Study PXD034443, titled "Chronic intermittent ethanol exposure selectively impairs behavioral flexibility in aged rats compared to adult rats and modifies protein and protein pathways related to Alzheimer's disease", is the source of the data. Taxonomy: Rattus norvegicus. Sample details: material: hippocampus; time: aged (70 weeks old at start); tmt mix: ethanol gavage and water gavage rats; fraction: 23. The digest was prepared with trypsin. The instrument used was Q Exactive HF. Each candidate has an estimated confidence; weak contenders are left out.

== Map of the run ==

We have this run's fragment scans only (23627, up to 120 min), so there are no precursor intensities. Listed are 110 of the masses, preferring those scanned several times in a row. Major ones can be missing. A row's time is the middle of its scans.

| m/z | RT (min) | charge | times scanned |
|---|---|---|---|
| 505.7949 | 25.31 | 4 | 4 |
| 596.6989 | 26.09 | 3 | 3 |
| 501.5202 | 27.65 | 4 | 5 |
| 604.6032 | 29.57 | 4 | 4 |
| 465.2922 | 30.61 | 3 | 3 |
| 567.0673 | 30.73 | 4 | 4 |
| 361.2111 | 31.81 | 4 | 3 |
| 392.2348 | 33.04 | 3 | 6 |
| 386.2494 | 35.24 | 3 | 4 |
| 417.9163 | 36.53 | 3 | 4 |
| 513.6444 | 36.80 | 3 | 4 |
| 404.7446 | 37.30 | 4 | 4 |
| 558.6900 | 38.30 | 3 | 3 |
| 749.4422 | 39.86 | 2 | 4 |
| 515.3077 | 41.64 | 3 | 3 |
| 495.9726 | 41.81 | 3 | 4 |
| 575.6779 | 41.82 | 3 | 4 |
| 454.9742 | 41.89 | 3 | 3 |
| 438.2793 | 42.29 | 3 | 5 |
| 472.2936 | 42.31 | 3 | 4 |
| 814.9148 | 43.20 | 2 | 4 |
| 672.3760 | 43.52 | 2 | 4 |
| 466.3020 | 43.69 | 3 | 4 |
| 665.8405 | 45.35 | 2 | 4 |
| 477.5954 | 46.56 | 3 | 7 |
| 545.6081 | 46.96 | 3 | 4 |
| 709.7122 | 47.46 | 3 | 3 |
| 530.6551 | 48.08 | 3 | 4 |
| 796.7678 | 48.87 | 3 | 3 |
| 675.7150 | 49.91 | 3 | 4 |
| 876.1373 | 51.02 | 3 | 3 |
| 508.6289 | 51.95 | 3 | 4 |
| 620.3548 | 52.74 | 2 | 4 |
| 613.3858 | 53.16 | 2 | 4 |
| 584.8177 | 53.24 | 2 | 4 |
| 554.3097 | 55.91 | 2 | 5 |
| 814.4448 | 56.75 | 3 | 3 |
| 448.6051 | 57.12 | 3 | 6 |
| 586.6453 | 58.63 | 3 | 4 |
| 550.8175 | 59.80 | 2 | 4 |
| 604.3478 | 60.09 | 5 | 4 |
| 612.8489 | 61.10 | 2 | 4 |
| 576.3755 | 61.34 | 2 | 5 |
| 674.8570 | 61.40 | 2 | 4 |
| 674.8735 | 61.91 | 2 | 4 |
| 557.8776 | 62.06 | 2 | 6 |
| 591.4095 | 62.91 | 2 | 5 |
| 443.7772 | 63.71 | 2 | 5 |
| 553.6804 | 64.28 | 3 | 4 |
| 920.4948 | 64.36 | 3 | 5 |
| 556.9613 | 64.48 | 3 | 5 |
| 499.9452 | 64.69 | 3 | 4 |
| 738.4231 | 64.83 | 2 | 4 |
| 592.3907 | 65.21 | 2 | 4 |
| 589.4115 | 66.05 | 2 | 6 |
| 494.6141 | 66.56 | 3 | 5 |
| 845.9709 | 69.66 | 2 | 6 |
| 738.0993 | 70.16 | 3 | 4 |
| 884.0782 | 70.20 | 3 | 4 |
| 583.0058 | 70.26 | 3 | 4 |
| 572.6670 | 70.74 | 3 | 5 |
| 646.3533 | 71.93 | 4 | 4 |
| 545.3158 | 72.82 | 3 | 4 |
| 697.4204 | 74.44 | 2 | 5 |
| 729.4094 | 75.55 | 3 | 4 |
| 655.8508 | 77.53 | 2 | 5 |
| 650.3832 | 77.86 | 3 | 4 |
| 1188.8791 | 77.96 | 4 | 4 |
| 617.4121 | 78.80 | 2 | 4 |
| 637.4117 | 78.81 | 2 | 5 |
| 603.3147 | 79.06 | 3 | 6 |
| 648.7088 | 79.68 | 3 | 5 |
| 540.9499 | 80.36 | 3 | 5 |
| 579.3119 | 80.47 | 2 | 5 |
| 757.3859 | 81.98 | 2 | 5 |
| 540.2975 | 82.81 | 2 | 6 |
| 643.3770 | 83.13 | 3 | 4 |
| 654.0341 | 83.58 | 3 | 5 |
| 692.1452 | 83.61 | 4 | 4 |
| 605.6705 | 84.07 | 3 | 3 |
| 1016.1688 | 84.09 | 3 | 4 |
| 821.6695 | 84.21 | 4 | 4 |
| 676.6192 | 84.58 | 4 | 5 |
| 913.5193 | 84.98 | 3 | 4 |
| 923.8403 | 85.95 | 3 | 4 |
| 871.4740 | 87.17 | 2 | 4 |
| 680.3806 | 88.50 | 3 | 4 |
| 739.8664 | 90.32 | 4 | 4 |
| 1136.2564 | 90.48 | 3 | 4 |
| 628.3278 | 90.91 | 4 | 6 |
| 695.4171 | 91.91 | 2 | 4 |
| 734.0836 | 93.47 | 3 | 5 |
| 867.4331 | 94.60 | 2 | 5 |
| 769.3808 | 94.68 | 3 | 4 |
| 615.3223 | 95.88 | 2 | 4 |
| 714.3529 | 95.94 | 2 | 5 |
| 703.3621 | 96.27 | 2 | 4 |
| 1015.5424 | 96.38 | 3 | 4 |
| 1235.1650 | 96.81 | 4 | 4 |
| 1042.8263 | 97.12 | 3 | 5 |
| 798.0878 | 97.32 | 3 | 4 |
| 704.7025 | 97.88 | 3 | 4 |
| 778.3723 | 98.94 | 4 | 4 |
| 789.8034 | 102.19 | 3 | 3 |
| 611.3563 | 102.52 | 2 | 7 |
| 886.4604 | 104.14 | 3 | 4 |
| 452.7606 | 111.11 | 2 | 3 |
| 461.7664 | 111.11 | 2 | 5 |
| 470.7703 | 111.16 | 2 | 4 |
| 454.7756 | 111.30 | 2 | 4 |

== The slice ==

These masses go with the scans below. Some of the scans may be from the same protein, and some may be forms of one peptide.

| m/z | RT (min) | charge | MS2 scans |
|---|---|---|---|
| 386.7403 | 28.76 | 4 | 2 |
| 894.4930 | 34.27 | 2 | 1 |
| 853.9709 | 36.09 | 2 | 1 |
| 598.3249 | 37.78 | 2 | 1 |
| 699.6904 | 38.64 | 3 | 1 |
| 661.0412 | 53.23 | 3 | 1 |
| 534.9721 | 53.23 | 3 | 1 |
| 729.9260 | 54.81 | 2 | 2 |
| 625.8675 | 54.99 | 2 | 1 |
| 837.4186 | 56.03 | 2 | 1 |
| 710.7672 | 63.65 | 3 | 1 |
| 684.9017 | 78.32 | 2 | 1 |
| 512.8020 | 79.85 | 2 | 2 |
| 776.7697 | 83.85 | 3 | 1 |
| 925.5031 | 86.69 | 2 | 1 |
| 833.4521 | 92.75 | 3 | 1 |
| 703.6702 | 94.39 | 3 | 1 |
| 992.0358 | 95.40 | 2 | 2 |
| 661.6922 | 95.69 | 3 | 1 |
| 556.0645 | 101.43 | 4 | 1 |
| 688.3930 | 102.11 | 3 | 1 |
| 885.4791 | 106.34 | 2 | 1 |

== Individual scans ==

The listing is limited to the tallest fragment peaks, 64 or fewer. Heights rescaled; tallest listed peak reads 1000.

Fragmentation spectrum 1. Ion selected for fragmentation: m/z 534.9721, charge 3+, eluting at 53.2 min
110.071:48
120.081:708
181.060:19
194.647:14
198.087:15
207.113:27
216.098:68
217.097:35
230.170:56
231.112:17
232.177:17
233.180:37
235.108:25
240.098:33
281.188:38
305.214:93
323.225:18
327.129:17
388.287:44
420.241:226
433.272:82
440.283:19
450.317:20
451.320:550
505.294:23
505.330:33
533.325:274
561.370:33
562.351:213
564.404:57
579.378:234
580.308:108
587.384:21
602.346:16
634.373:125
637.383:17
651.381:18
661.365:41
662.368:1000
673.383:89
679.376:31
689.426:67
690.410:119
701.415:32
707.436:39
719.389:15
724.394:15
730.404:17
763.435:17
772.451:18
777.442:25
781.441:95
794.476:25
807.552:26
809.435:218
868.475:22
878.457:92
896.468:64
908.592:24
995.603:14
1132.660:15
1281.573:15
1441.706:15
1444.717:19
Fragment matches:
- imm(F), 120.081
- internal SQ-H2O, 198.087
- internal FS-CO, 207.113
- internal SQ, 216.098
- internal FS-H2O, 217.097
- internal FS, 235.108
- cleaved tag, 305.214
- b1, 420.241
- y1, 451.320
- a2, 505.330
- b2, 533.325
- y2-H2O, 561.370
- y2-NH3, 562.351
- y2, 579.378
- a3, 634.373
- b3, 662.368
- y3-H2O, 689.426
- y3-NH3, 690.410
- y3, 707.436
- y4-NH3, 777.442
- a4, 781.441
- y4, 794.476
- b4, 809.435
- a5, 868.475
- b5-H2O, 878.457
- b5, 896.468
Leading candidate: [+304.2071]-DLEFSQQK[+304.2071]
Match confidence: 0.99
Alternatives: none close

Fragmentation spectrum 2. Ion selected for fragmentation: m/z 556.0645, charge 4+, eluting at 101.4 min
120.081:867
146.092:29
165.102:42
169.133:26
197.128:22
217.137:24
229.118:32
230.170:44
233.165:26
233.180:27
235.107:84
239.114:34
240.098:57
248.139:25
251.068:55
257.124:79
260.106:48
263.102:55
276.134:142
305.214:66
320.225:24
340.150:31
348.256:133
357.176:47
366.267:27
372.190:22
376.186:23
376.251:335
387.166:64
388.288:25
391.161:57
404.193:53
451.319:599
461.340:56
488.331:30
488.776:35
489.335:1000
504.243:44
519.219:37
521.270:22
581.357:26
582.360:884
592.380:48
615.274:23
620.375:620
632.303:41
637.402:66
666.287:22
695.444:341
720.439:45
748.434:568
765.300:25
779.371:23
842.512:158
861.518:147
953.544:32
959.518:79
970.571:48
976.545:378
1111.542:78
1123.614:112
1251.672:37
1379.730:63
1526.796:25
Fragment matches:
- imm(F), 120.081
- internal LD, 229.118
- internal DF-CO, 235.107
- internal FQ-CO, 248.139
- internal QQ, 257.124
- internal MQ, 260.106
- internal DF, 263.102
- internal FQ, 276.134
- cleaved tag, 305.214
- a1, 348.256
- internal QLD, 357.176
- internal LDF, 376.186
- b1, 376.251
- internal DFQ, 391.161
- internal FQQ, 404.193
- y1, 451.319
- a2, 461.340
- b2, 489.335
- internal QLDF, 504.243
- internal DFQQ, 519.219
- y2, 582.360
- a3, 592.380
- b3, 620.375
- y3, 695.444
- a4, 720.439
- b4, 748.434
- y4, 842.512
- b5, 861.518
- y5-NH3, 953.544
- b6-NH3, 959.518
- y5, 970.571
- b6, 976.545
- b7, 1123.614
- b8, 1251.672
- b9, 1379.730
- b10, 1526.796
Leading candidate: [+304.2071]-ALMQLDFQQFLMK[+304.2071]
Match confidence: 0.99
Alternatives: none close

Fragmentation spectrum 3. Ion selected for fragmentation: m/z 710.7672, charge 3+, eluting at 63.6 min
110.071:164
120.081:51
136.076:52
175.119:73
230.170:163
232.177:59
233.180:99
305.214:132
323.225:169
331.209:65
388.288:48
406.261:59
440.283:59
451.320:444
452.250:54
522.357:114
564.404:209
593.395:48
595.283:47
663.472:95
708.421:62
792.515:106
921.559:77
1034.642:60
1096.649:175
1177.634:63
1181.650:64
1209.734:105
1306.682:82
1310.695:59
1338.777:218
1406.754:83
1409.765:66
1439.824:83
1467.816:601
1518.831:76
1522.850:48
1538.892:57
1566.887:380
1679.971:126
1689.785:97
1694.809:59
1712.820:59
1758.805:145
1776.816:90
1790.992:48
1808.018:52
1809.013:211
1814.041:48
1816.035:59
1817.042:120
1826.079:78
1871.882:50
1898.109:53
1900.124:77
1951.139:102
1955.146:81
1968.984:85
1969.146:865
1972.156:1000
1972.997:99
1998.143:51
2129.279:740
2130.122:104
Fragment matches:
- cleaved tag, 305.214
- b1, 406.261
- y1, 451.320
- y2, 564.404
- y3, 663.472
- y4, 792.515
- y5, 921.559
- y6, 1034.642
- b4, 1096.649
- b5, 1209.734
- b6, 1338.777
- a7, 1439.824
- b7, 1467.816
- a8, 1538.892
- b8, 1566.887
- b9, 1679.971
Leading candidate: [+304.2071]-TK[+304.2071]EELEEVIK[+304.2071]
Match confidence: 0.99
Alternatives: none close

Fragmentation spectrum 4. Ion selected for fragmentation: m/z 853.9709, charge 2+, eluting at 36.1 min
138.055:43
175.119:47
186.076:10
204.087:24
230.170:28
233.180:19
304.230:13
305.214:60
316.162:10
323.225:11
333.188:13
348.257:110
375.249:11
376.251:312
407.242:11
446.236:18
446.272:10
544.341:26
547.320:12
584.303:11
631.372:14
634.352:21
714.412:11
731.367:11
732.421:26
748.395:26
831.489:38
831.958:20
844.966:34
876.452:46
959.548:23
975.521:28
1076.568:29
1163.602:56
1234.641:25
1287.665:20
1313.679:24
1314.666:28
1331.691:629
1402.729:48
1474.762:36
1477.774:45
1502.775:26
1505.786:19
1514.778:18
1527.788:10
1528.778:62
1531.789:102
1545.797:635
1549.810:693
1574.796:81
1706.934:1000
Fragment matches:
- y1, 175.119
- cleaved tag, 305.214
- y3-NH3, 316.162
- y3, 333.188
- a1, 348.257
- b1, 376.251
- y4, 446.272
- b3, 544.341
- y5, 547.320
- internal PASTVQ, 584.303
- b4, 631.372
- y6, 634.352
- b5-H2O, 714.412
- y7-NH3, 731.367
- b5, 732.421
- y7, 748.395
- b6, 831.489
- precursor-H2O++, 844.966
- y8, 876.452
- b7, 959.548
- y9, 975.521
- y10, 1076.568
- y11, 1163.602
- y12, 1234.641
- y13-H2O, 1313.679
- y13-NH3, 1314.666
- y13, 1331.691
- precursor, 1706.934
Leading candidate: [+304.2071]-APASTVQNSTISAR
Match confidence: 0.99
Alternatives: none close

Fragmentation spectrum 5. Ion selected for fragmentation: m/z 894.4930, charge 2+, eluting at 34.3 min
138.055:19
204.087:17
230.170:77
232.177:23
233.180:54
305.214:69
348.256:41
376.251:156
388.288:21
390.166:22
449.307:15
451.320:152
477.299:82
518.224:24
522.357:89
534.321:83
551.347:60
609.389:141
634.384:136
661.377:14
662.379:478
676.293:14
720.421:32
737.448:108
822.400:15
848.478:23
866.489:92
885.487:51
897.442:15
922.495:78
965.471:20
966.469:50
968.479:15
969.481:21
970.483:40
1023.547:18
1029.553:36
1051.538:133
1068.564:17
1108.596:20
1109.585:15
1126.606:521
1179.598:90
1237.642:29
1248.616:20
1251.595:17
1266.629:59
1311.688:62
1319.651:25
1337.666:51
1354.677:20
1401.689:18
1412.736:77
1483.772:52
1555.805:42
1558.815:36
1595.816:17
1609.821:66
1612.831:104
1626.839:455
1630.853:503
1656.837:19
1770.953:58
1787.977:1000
Fragment matches:
- cleaved tag, 305.214
- a1, 348.256
- b1, 376.251
- internal PYE, 390.166
- a2, 449.307
- y1, 451.320
- b2, 477.299
- internal QPYE, 518.224
- y2, 522.357
- b3, 534.321
- y3, 609.389
- a4, 634.384
- b4, 662.379
- internal PYEQSA, 676.293
- y4-NH3, 720.421
- y4, 737.448
- y5-H2O, 848.478
- y5, 866.489
- precursor-H2O++, 885.487
- b6, 922.495
- a7, 1023.547
- y6, 1029.553
- b7, 1051.538
- y7-H2O, 1108.596
- y7-NH3, 1109.585
- y7, 1126.606
- b8, 1179.598
- y8-NH3, 1237.642
- b9-H2O, 1248.616
- b9, 1266.629
- y9, 1311.688
- b10-H2O, 1319.651
- b10, 1337.666
- y10, 1412.736
- precursor, 1787.977
Leading candidate: [+304.2071]-ATGQPYEQSAK[+304.2071]
Match confidence: 0.99
Alternatives: none close

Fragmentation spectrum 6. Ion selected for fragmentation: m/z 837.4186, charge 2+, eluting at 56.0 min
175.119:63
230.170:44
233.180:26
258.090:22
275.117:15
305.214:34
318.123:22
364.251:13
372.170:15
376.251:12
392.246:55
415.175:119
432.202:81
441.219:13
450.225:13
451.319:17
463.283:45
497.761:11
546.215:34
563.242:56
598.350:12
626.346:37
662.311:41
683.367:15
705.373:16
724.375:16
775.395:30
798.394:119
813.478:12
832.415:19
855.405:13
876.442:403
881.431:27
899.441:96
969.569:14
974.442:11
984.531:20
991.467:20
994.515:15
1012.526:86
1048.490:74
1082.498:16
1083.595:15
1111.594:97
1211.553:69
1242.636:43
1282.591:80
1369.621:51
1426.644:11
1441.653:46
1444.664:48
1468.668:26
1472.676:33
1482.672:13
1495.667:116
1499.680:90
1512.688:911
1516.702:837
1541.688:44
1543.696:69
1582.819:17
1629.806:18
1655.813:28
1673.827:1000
Fragment matches:
- y1, 175.119
- cleaved tag, 305.214
- y2-NH3, 318.123
- a1, 364.251
- b1, 392.246
- y3-NH3, 415.175
- y3, 432.202
- b2, 463.283
- y4-NH3, 546.215
- y4, 563.242
- a3, 598.350
- b3, 626.346
- y5, 662.311
- b4, 683.367
- y6, 775.395
- b5, 798.394
- y7, 876.442
- b6-H2O, 881.431
- b6, 899.441
- y8-NH3, 974.442
- a7, 984.531
- y8, 991.467
- b7-H2O, 994.515
- b7, 1012.526
- y9, 1048.490
- a8, 1083.595
- b8, 1111.594
- y10, 1211.553
- b9, 1242.636
- y11, 1282.591
- precursor, 1673.827
Leading candidate: [+304.2071]-SAYGDTIVMPC[+57.0215]R
Match confidence: 0.99
Alternatives: none close

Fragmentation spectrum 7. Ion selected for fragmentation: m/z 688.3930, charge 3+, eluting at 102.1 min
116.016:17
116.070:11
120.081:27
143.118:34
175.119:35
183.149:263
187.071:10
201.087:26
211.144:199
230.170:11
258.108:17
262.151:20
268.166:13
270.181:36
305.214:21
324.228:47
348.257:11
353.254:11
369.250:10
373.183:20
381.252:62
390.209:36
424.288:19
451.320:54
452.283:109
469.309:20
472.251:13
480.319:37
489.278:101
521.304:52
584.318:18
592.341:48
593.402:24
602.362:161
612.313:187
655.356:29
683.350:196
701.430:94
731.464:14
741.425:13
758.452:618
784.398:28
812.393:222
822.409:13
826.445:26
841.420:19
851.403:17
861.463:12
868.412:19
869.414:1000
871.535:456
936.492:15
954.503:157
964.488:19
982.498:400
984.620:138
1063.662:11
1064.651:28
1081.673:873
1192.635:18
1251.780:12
Fragment matches:
- imm(F), 120.081
- y1, 175.119
- internal IP-CO, 183.149
- internal EG, 187.071
- internal AE, 201.087
- internal IP, 211.144
- internal AEG, 258.108
- y2, 262.151
- internal GIP, 268.166
- internal LGV, 270.181
- cleaved tag, 305.214
- internal IPL, 324.228
- internal GVLV, 369.250
- y3-NH3, 373.183
- internal GIPL, 381.252
- y3, 390.209
- a1, 424.288
- b1, 452.283
- y4-NH3, 472.251
- internal PLLGV, 480.319
- y4, 489.278
- a2, 584.318
- internal PLLGVL, 593.402
- y5, 602.362
- b2, 612.313
- a3, 655.356
- b3, 683.350
- y6, 701.430
- y7-NH3, 741.425
- y7, 758.452
- a4, 784.398
- b4, 812.393
- a5, 841.420
- b5-H2O, 851.403
- b5, 869.414
- y8, 871.535
- a6, 954.503
- b6-H2O, 964.488
- b6, 982.498
- y9, 984.620
- y10-H2O, 1063.662
- y10-NH3, 1064.651
- y10, 1081.673
- b8, 1192.635
- y12, 1251.780
Leading candidate: [+304.2071]-FC[+57.0215]AEGIPLLGVLVQSR
Match confidence: 0.99
Alternatives: none close

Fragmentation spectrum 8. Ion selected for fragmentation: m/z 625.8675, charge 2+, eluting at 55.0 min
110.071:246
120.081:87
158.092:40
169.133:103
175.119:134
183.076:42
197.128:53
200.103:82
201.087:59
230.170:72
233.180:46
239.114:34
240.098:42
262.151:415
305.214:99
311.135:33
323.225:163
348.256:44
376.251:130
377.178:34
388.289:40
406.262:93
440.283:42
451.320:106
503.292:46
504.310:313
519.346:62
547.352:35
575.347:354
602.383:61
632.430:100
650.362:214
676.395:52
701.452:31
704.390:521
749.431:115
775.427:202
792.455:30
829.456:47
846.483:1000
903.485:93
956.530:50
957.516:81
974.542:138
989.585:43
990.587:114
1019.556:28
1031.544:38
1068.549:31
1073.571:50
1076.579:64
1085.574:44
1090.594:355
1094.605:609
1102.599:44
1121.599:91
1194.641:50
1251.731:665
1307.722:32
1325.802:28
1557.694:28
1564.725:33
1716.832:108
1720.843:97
Fragment matches:
- y1-NH3, 158.092
- y1, 175.119
- y2, 262.151
- cleaved tag, 305.214
- y3, 377.178
- b1, 406.262
- b2, 519.346
- b3, 632.430
- b6, 989.585
Leading candidate: [+304.2071]-TLILEDSR
Match confidence: 0.70
Alternatives: none close

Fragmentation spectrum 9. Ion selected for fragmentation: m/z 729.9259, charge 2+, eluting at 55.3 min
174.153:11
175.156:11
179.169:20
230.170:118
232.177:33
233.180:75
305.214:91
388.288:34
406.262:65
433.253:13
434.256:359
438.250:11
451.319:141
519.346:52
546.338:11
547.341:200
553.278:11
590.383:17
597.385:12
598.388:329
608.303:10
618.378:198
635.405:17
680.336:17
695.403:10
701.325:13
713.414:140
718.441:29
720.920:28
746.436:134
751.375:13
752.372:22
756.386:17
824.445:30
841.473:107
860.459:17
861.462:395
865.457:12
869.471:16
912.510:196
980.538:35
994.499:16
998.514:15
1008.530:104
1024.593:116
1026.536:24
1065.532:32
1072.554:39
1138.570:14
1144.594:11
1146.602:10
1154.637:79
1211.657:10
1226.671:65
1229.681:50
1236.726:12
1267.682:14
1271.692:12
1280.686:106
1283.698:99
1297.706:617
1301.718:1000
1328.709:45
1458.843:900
Fragment matches:
- cleaved tag, 305.214
- a1, 406.262
- b1, 434.256
- y1, 451.319
- a2, 519.346
- b2, 547.341
- a3, 590.383
- y2, 598.388
- b3, 618.378
- y3-H2O, 695.403
- y3, 713.414
- a4, 718.441
- precursor-H2O++, 720.920
- b4, 746.436
- y4-NH3, 824.445
- y4, 841.473
- b5, 861.462
- y5, 912.510
- a6, 980.538
- b6, 1008.530
- precursor, 1458.843
Leading candidate: [+304.2071]-EIAQDFK[+304.2071]
Match confidence: 0.99
Alternatives: none close

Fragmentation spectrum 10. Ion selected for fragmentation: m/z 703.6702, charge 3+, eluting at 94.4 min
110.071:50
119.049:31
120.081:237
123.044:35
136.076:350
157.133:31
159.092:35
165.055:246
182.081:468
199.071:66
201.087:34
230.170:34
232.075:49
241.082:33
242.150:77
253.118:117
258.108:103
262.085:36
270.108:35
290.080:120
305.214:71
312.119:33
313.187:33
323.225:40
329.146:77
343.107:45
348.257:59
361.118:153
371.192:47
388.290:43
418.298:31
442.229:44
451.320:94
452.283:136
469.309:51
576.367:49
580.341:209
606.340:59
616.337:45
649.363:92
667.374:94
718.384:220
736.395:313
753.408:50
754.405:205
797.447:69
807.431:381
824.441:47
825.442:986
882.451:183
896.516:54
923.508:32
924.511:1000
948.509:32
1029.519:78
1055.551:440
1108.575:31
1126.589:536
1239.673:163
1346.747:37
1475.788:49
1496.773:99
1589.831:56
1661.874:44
Fragment matches:
- imm(F), 120.081
- imm(Y), 136.076
- y1, 182.081
- internal EA, 201.087
- internal AC[+57.0215], 232.075
- internal LQ, 242.150
- y2, 253.118
- internal QE, 258.108
- internal C[+57.0215]E-CO, 262.085
- internal C[+57.0215]E, 290.080
- cleaved tag, 305.214
- internal ALQ, 313.187
- internal QEA, 329.146
- internal EAC[+57.0215]-H2O, 343.107
- internal EAC[+57.0215], 361.118
- internal LQE, 371.192
- internal ALQE, 442.229
- b1, 452.283
- b2, 580.341
- b3-H2O, 649.363
- b3, 667.374
- b4-H2O, 736.395
- b4, 754.405
- a5, 797.447
- b5-H2O, 807.431
- b5, 825.442
- a6, 896.516
- b6, 924.511
- b7, 1055.551
- b8-H2O, 1108.575
- b8, 1126.589
- b9, 1239.673
- b11, 1496.773
Leading candidate: [+304.2071]-FQSSAVMALQEAC[+57.0215]EAY
Match confidence: 0.99
Alternatives: none close

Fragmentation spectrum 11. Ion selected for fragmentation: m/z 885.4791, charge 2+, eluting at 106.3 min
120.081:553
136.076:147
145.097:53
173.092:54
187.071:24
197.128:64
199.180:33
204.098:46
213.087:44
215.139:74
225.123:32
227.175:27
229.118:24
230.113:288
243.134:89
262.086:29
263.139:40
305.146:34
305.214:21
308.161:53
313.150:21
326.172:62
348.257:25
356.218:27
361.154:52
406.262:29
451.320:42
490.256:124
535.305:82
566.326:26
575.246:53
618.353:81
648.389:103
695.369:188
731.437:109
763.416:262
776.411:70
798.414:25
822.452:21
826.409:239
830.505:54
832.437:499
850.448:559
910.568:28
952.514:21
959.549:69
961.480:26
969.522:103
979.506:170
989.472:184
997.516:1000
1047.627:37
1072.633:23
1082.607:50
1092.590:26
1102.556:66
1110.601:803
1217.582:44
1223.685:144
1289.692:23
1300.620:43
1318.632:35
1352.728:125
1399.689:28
Fragment matches: no ion series assigned
Leading candidate: unassigned

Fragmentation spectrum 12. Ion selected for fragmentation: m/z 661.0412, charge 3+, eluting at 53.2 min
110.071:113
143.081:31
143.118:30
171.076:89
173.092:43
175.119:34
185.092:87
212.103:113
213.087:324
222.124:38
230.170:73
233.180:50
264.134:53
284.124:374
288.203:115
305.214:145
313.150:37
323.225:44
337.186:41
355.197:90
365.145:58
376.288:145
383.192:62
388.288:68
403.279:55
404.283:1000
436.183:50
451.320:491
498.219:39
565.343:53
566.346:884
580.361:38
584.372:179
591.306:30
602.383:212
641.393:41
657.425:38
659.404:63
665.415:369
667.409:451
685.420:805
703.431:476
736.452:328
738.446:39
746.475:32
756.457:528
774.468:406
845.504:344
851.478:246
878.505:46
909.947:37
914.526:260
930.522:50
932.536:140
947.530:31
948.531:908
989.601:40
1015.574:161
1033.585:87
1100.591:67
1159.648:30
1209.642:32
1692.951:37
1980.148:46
Fragment matches:
- internal AA, 143.081
- internal TA, 173.092
- internal PD-CO, 185.092
- internal PD, 213.087
- internal PDA, 284.124
- cleaved tag, 305.214
- a1, 376.288
- internal PDAV, 383.192
- b1, 404.283
- y1, 451.320
- internal PDAVD, 498.219
- y2, 566.346
- b3-H2O, 584.372
- b3, 602.383
- y3, 665.415
- b4-H2O, 685.420
- b4, 703.431
- y4, 736.452
- a5, 746.475
- b5-H2O, 756.457
- b5, 774.468
- b6, 845.504
- y5, 851.478
- b7-H2O, 914.526
- y6-H2O, 930.522
- b7, 932.536
- y6, 948.531
- b8-H2O, 1015.574
- b8, 1033.585
Leading candidate: [+304.2071]-VPTTAASTPDAVDK[+304.2071]
Match confidence: 0.99
Alternatives: none close

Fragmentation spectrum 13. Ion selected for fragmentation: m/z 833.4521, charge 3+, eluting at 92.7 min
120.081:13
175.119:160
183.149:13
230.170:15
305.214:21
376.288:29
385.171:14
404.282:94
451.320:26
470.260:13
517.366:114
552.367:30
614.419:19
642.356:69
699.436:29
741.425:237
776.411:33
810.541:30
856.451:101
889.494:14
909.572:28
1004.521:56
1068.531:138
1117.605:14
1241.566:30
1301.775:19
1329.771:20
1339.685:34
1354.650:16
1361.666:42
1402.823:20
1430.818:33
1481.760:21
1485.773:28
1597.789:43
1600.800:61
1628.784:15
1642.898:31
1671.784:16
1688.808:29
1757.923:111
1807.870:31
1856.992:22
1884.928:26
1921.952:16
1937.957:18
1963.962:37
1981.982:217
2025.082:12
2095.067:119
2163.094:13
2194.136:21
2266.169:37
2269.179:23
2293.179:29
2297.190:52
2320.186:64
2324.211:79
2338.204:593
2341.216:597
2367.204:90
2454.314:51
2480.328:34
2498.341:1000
Fragment matches:
- y1, 175.119
- cleaved tag, 305.214
- a1, 376.288
- b1, 404.282
- b2, 517.366
- b3, 614.419
- y6, 642.356
- y7, 741.425
- b5, 810.541
- y8, 856.451
- y10, 1068.531
- a10, 1301.775
- b10, 1329.771
- y13, 1339.685
- a11, 1402.823
- b11, 1430.818
- b13, 1642.898
- y16-NH3, 1671.784
- y16, 1688.808
- b14, 1757.923
- b15, 1856.992
- y18, 1884.928
- y19-H2O, 1963.962
- y19, 1981.982
- b17, 2025.082
- y20, 2095.067
- b20, 2324.211
- precursor, 2498.341
Leading candidate: [+304.2071]-VLPPVPTEGLTPDDVPALADR and a sodium ion in place of a proton (+21.982 Da), position not fixed by the fragments
Match confidence: 0.90
Alternatives: none close

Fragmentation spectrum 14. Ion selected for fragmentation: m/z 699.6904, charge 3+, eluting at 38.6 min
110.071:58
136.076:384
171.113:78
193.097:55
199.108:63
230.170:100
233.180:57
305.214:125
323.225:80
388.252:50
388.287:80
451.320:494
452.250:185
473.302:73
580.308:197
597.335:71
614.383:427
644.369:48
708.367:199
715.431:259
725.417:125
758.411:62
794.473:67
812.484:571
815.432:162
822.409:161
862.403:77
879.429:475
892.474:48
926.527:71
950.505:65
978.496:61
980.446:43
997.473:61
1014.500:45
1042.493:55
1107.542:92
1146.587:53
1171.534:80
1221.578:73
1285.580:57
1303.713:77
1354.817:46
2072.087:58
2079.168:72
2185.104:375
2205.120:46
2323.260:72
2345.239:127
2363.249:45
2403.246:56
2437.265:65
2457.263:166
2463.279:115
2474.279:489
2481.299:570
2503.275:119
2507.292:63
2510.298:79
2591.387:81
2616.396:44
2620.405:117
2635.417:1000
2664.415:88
Fragment matches:
- imm(Y), 136.076
- cleaved tag, 305.214
- y1, 451.320
- b1, 452.250
- b2, 580.308
- y2, 614.383
- b3-CH4SO, 644.369
- b3, 708.367
- y3, 715.431
- b4-CH4SO, 758.411
- y4-H2O, 794.473
- y4, 812.484
- b5-CH4SO, 815.432
- b4, 822.409
- b5-NH3, 862.403
- b5, 879.429
- y5, 926.527
- b6-CH4SO, 978.496
- a6, 1014.500
- b6, 1042.493
- b7-CH4SO, 1107.542
- b7, 1171.534
- b8-CH4SO, 1221.578
- b8, 1285.580
Leading candidate: [+304.2071]-M[+15.9949]QQNGYENPTYK[+304.2071]
Match confidence: 0.99
Alternatives: none close

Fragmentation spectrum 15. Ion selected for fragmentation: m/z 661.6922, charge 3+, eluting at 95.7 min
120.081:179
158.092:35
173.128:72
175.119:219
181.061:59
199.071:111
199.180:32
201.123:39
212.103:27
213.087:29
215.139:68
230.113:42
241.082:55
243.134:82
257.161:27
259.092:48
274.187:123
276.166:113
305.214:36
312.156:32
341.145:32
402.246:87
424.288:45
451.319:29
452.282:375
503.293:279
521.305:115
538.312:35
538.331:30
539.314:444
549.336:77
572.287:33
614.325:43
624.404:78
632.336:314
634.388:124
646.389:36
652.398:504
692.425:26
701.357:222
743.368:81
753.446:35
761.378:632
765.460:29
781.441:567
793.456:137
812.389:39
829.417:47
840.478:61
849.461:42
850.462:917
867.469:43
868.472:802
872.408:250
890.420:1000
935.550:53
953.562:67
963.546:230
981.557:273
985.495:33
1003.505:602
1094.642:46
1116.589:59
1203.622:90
Fragment matches:
- imm(F), 120.081
- y1-NH3, 158.092
- y1, 175.119
- y2, 276.166
- cleaved tag, 305.214
- a1, 424.288
- b1, 452.282
- b2, 549.336
- b3, 646.389
- y6, 701.357
- a4, 765.460
- b4, 793.456
- y7-NH3, 812.389
- y7, 829.417
Leading candidate: [+304.2071]-FPPFFTLQPNVDTR
Match confidence: 0.90
Alternatives: none close

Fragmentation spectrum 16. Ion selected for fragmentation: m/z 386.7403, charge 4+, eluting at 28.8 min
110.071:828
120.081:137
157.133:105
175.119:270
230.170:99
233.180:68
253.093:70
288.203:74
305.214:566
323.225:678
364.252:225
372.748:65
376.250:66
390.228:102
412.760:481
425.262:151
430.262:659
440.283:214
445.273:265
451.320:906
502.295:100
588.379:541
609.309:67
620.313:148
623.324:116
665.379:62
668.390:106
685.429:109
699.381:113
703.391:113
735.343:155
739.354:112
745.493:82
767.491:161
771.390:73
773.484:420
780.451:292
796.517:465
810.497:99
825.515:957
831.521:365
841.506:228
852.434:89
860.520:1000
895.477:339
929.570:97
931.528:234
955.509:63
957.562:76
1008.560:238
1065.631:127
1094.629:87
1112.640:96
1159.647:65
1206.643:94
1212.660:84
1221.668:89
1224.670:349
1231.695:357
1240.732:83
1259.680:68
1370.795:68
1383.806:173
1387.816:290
Fragment matches: no ion series assigned
Leading candidate: unidentified

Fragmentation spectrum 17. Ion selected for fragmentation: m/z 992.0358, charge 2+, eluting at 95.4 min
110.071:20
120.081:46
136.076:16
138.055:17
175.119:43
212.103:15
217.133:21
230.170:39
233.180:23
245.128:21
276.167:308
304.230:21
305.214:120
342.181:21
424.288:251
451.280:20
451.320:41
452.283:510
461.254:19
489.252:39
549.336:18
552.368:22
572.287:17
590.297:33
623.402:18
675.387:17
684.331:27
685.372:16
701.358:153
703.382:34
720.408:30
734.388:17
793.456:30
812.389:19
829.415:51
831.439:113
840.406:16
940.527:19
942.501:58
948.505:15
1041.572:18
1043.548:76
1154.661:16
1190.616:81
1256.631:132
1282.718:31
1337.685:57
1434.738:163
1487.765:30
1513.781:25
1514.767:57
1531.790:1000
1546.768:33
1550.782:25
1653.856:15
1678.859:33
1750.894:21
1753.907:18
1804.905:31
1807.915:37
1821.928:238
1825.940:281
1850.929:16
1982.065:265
Same neutral mass as scan 15, in a different charge state and at about the same time. The peaks in common include that scan's b1, b2, b4, y1, y2, y6 and y7.
Fragment matches:
- imm(F), 120.081
- y1, 175.119
- internal PN, 212.103
- internal PF-CO, 217.133
- internal PF, 245.128
- y2, 276.167
- cleaved tag, 305.214
- internal PPF, 342.181
- a1, 424.288
- b1, 452.283
- internal PPFF, 489.252
- b2, 549.336
- internal PPFFT, 590.297
- y6-NH3, 684.331
- y6, 701.358
- internal PPFFTL, 703.382
- internal PFFTLQ, 734.388
- b4, 793.456
- y7-NH3, 812.389
- y7, 829.415
- b5, 940.527
- y8, 942.501
- b6, 1041.572
- y9, 1043.548
- b7, 1154.661
- y10, 1190.616
- b8, 1282.718
- y11, 1337.685
- y12, 1434.738
- y13-H2O, 1513.781
- y13-NH3, 1514.767
- y13, 1531.790
Leading candidate: [+304.2071]-FPPFFTLQPNVDTR
Match confidence: 0.99
Alternatives: none close

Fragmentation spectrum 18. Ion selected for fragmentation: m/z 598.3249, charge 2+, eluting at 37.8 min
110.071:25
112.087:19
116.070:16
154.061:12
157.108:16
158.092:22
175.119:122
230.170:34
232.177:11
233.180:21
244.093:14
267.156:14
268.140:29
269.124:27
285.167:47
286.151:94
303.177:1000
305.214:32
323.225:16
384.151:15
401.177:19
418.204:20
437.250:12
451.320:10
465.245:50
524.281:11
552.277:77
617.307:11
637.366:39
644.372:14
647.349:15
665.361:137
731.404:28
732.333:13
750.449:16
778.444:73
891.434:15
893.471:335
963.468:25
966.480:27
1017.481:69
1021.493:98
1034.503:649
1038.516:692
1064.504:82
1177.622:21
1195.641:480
Fragment matches:
- imm(R-NH3), 112.087
- y1-H2O, 157.108
- y1-NH3, 158.092
- y1, 175.119
- internal DQ, 244.093
- y2-H2O, 285.167
- y2-NH3, 286.151
- y2, 303.177
- cleaved tag, 305.214
- y3-NH3, 401.177
- y3, 418.204
- a1, 437.250
- b1, 465.245
- a2, 524.281
- b2, 552.277
- a3, 637.366
- y5, 644.372
- b3-H2O, 647.349
- b3, 665.361
- y6, 731.404
- a4, 750.449
- b4, 778.444
- b5, 893.471
- precursor, 1195.641
Leading candidate: [+304.2071]-C[+57.0215]SLIDQR
Match confidence: 0.99
Alternatives: none close

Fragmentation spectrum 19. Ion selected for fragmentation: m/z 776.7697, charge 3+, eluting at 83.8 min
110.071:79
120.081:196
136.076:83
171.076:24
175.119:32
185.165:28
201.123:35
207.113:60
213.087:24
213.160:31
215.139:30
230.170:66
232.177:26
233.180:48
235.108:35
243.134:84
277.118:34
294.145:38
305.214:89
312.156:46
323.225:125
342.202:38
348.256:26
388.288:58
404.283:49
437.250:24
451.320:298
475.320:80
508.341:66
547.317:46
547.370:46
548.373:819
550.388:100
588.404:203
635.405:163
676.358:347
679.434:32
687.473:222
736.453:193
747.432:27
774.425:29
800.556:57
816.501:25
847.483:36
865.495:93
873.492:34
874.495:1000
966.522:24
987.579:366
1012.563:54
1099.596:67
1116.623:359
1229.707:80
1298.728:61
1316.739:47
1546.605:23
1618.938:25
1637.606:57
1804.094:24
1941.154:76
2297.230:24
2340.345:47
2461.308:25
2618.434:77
Fragment matches:
- imm(F), 120.081
- internal VI-CO, 185.165
- internal IS, 201.123
- internal SF-CO, 207.113
- internal VI, 213.160
- internal IE-CO, 215.139
- internal SF, 235.108
- internal IE, 243.134
- internal FE, 277.118
- cleaved tag, 305.214
- internal VIE, 342.202
- y1, 451.320
- b2, 547.317
- y2, 548.373
- y3, 635.405
- b3, 676.358
- y4, 736.453
- y5-H2O, 847.483
- y5, 865.495
- b5, 874.495
- b6, 987.579
- y6, 1012.563
- y7, 1099.596
- b7, 1116.623
- b8, 1229.707
- b9-H2O, 1298.728
- b9, 1316.739
Leading candidate: [+304.2071]-NQEVVIEISFETSPK[+304.2071]
Match confidence: 0.99
Alternatives: none close

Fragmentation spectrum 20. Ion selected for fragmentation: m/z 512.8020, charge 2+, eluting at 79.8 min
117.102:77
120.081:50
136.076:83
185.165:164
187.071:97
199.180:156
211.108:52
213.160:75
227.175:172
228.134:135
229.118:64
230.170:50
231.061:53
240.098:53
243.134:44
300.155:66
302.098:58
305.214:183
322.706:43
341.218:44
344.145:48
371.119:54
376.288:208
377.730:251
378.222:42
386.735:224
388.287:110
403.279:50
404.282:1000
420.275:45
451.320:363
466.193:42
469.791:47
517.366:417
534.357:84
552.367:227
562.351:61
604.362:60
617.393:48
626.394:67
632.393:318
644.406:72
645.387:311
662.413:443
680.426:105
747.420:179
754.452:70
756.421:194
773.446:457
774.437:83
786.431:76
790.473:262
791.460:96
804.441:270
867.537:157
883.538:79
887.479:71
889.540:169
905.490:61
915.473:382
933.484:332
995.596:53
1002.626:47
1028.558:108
Fragment matches: no ion series assigned
Leading candidate: unassigned

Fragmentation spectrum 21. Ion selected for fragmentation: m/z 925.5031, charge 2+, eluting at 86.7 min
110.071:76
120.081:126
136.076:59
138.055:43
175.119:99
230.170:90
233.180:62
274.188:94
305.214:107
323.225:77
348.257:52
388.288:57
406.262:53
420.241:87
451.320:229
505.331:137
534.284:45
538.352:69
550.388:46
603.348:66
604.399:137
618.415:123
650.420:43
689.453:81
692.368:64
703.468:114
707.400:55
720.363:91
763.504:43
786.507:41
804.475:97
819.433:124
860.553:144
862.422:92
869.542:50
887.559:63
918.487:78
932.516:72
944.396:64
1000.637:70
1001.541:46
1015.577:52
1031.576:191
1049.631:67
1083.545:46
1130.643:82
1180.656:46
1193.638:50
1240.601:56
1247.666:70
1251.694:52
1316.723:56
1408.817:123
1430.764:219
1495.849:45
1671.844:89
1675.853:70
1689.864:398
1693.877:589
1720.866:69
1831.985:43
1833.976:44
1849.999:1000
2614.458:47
Fragment matches:
- y1, 175.119
- y2, 274.188
- cleaved tag, 305.214
- b1, 420.241
- b2, 534.284
- y5, 603.348
- a3, 692.368
- b3, 720.363
- b4, 819.433
- y8, 918.487
- b5, 932.516
- b6-H2O, 1001.541
- y9, 1031.576
- y10, 1130.643
- b8, 1247.666
- y11, 1316.723
- y12, 1430.764
- precursor, 1849.999
Leading candidate: [+304.2071]-DNWVLSVEISEVR
Match confidence: 0.99
Alternatives: none close

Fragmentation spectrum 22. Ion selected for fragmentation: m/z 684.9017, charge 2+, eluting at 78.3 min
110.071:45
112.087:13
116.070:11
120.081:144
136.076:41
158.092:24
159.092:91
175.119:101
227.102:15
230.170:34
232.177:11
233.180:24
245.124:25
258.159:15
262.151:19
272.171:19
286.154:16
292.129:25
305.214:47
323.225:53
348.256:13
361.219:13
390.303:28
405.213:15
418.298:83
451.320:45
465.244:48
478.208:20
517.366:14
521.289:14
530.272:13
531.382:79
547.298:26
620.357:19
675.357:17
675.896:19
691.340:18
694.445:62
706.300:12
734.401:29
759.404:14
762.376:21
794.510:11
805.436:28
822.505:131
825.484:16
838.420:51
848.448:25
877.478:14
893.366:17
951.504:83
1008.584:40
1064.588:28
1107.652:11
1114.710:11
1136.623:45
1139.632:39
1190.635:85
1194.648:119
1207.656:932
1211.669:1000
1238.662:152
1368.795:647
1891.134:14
Fragment matches:
- imm(R-NH3), 112.087
- imm(Y), 136.076
- y1-NH3, 158.092
- imm(W), 159.092
- y1, 175.119
- y2-NH3, 245.124
- y2, 262.151
- cleaved tag, 305.214
- y3, 361.219
- a1, 390.303
- b1, 418.298
- y4-NH3, 530.272
- b2, 531.382
- y4, 547.298
- y5, 675.357
- precursor-H2O++, 675.896
- b3, 694.445
- a4, 794.510
- b4, 822.505
- y6, 838.420
- y7, 951.504
- b5, 1008.584
- b6, 1107.652
- precursor, 1368.795
Leading candidate: [+304.2071]-LIYQWVSR
Match confidence: 0.99
Alternatives: none close

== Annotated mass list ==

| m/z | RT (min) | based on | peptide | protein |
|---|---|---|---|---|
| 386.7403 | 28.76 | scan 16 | unknown | - |
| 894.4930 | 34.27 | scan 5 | [+304.2071]-ATGQPYEQSAK[+304.2071] | Gak |
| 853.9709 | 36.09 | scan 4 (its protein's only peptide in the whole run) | [+304.2071]-APASTVQNSTISAR | Treacher Collins Franceschetti syndrome 1, homolog (Predicted), isoform CRA_a (A6IXE0) (rests on one peptide) |
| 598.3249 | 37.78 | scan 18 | [+304.2071]-C[+57.0215]SLIDQR | Alcam |
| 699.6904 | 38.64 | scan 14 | [+304.2071]-M[+15.9949]QQNGYENPTYK[+304.2071] | App |
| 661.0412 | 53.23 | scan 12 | [+304.2071]-VPTTAASTPDAVDK[+304.2071] | a variant or close relative of App |
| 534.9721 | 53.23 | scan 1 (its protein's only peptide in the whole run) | [+304.2071]-DLEFSQQK[+304.2071] | Sugp2 (rests on one peptide) |
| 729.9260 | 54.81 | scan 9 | [+304.2071]-EIAQDFK[+304.2071] | Histone H3.1 (Q6LED0) (or a close relative) |
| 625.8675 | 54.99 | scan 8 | [+304.2071]-TLILEDSR (uncertain) | Aspa, if the peptide is right |
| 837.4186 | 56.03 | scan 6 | [+304.2071]-SAYGDTIVMPC[+57.0215]R | Alcam |
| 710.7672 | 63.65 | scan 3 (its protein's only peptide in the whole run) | [+304.2071]-TK[+304.2071]EELEEVIK[+304.2071] | Psma5 (rests on one peptide) |
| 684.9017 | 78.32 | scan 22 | [+304.2071]-LIYQWVSR | Vps25 |
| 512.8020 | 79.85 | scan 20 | unknown | - |
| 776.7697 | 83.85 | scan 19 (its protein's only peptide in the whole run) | [+304.2071]-NQEVVIEISFETSPK[+304.2071] | Lta4h (rests on one peptide) |
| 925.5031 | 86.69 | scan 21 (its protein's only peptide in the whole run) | [+304.2071]-DNWVLSVEISEVR | Acot11 (rests on one peptide) |
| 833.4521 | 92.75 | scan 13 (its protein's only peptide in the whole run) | [+304.2071]-VLPPVPTEGLTPDDVPALADR, carrying a sodium ion in place of a proton (+21.982 Da) at an undetermined site | Agpat1 (rests on one peptide) |
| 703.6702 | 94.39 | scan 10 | [+304.2071]-FQSSAVMALQEAC[+57.0215]EAY | Histone H3.1 (Q6LED0) |
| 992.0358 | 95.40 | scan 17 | [+304.2071]-FPPFFTLQPNVDTR | Vps25 |
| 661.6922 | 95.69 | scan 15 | [+304.2071]-FPPFFTLQPNVDTR | Vps25 |
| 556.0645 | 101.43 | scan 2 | [+304.2071]-ALMQLDFQQFLMK[+304.2071] | Vps50 |
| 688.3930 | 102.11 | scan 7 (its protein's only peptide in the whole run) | [+304.2071]-FC[+57.0215]AEGIPLLGVLVQSR | Epg5 (rests on one peptide) |
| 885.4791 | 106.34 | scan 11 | unknown | - |

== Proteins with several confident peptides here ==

- Scans 6 and 18: 2 peptides of CD166 antigen (Alcam, O35112). These scans cover residues 33-44 and 313-319 of its 583 residues.
- Scans 9 and 10: 2 peptides of Histone H3.1 (Q6LED0). These scans cover residues 74-80 and 85-100 of its 136 residues. 1 of the peptides could also come from a close relative.
- Scans 12 and 14: 2 peptides of Amyloid-beta precursor protein (App, P08592) or of its close relatives.
- Scans 15, 17 and 22: 2 peptides of Vacuolar protein-sorting-associated protein 25 (Vps25, P0C0A1). These scans cover residues 13-26 and 110-117 of its 176 residues.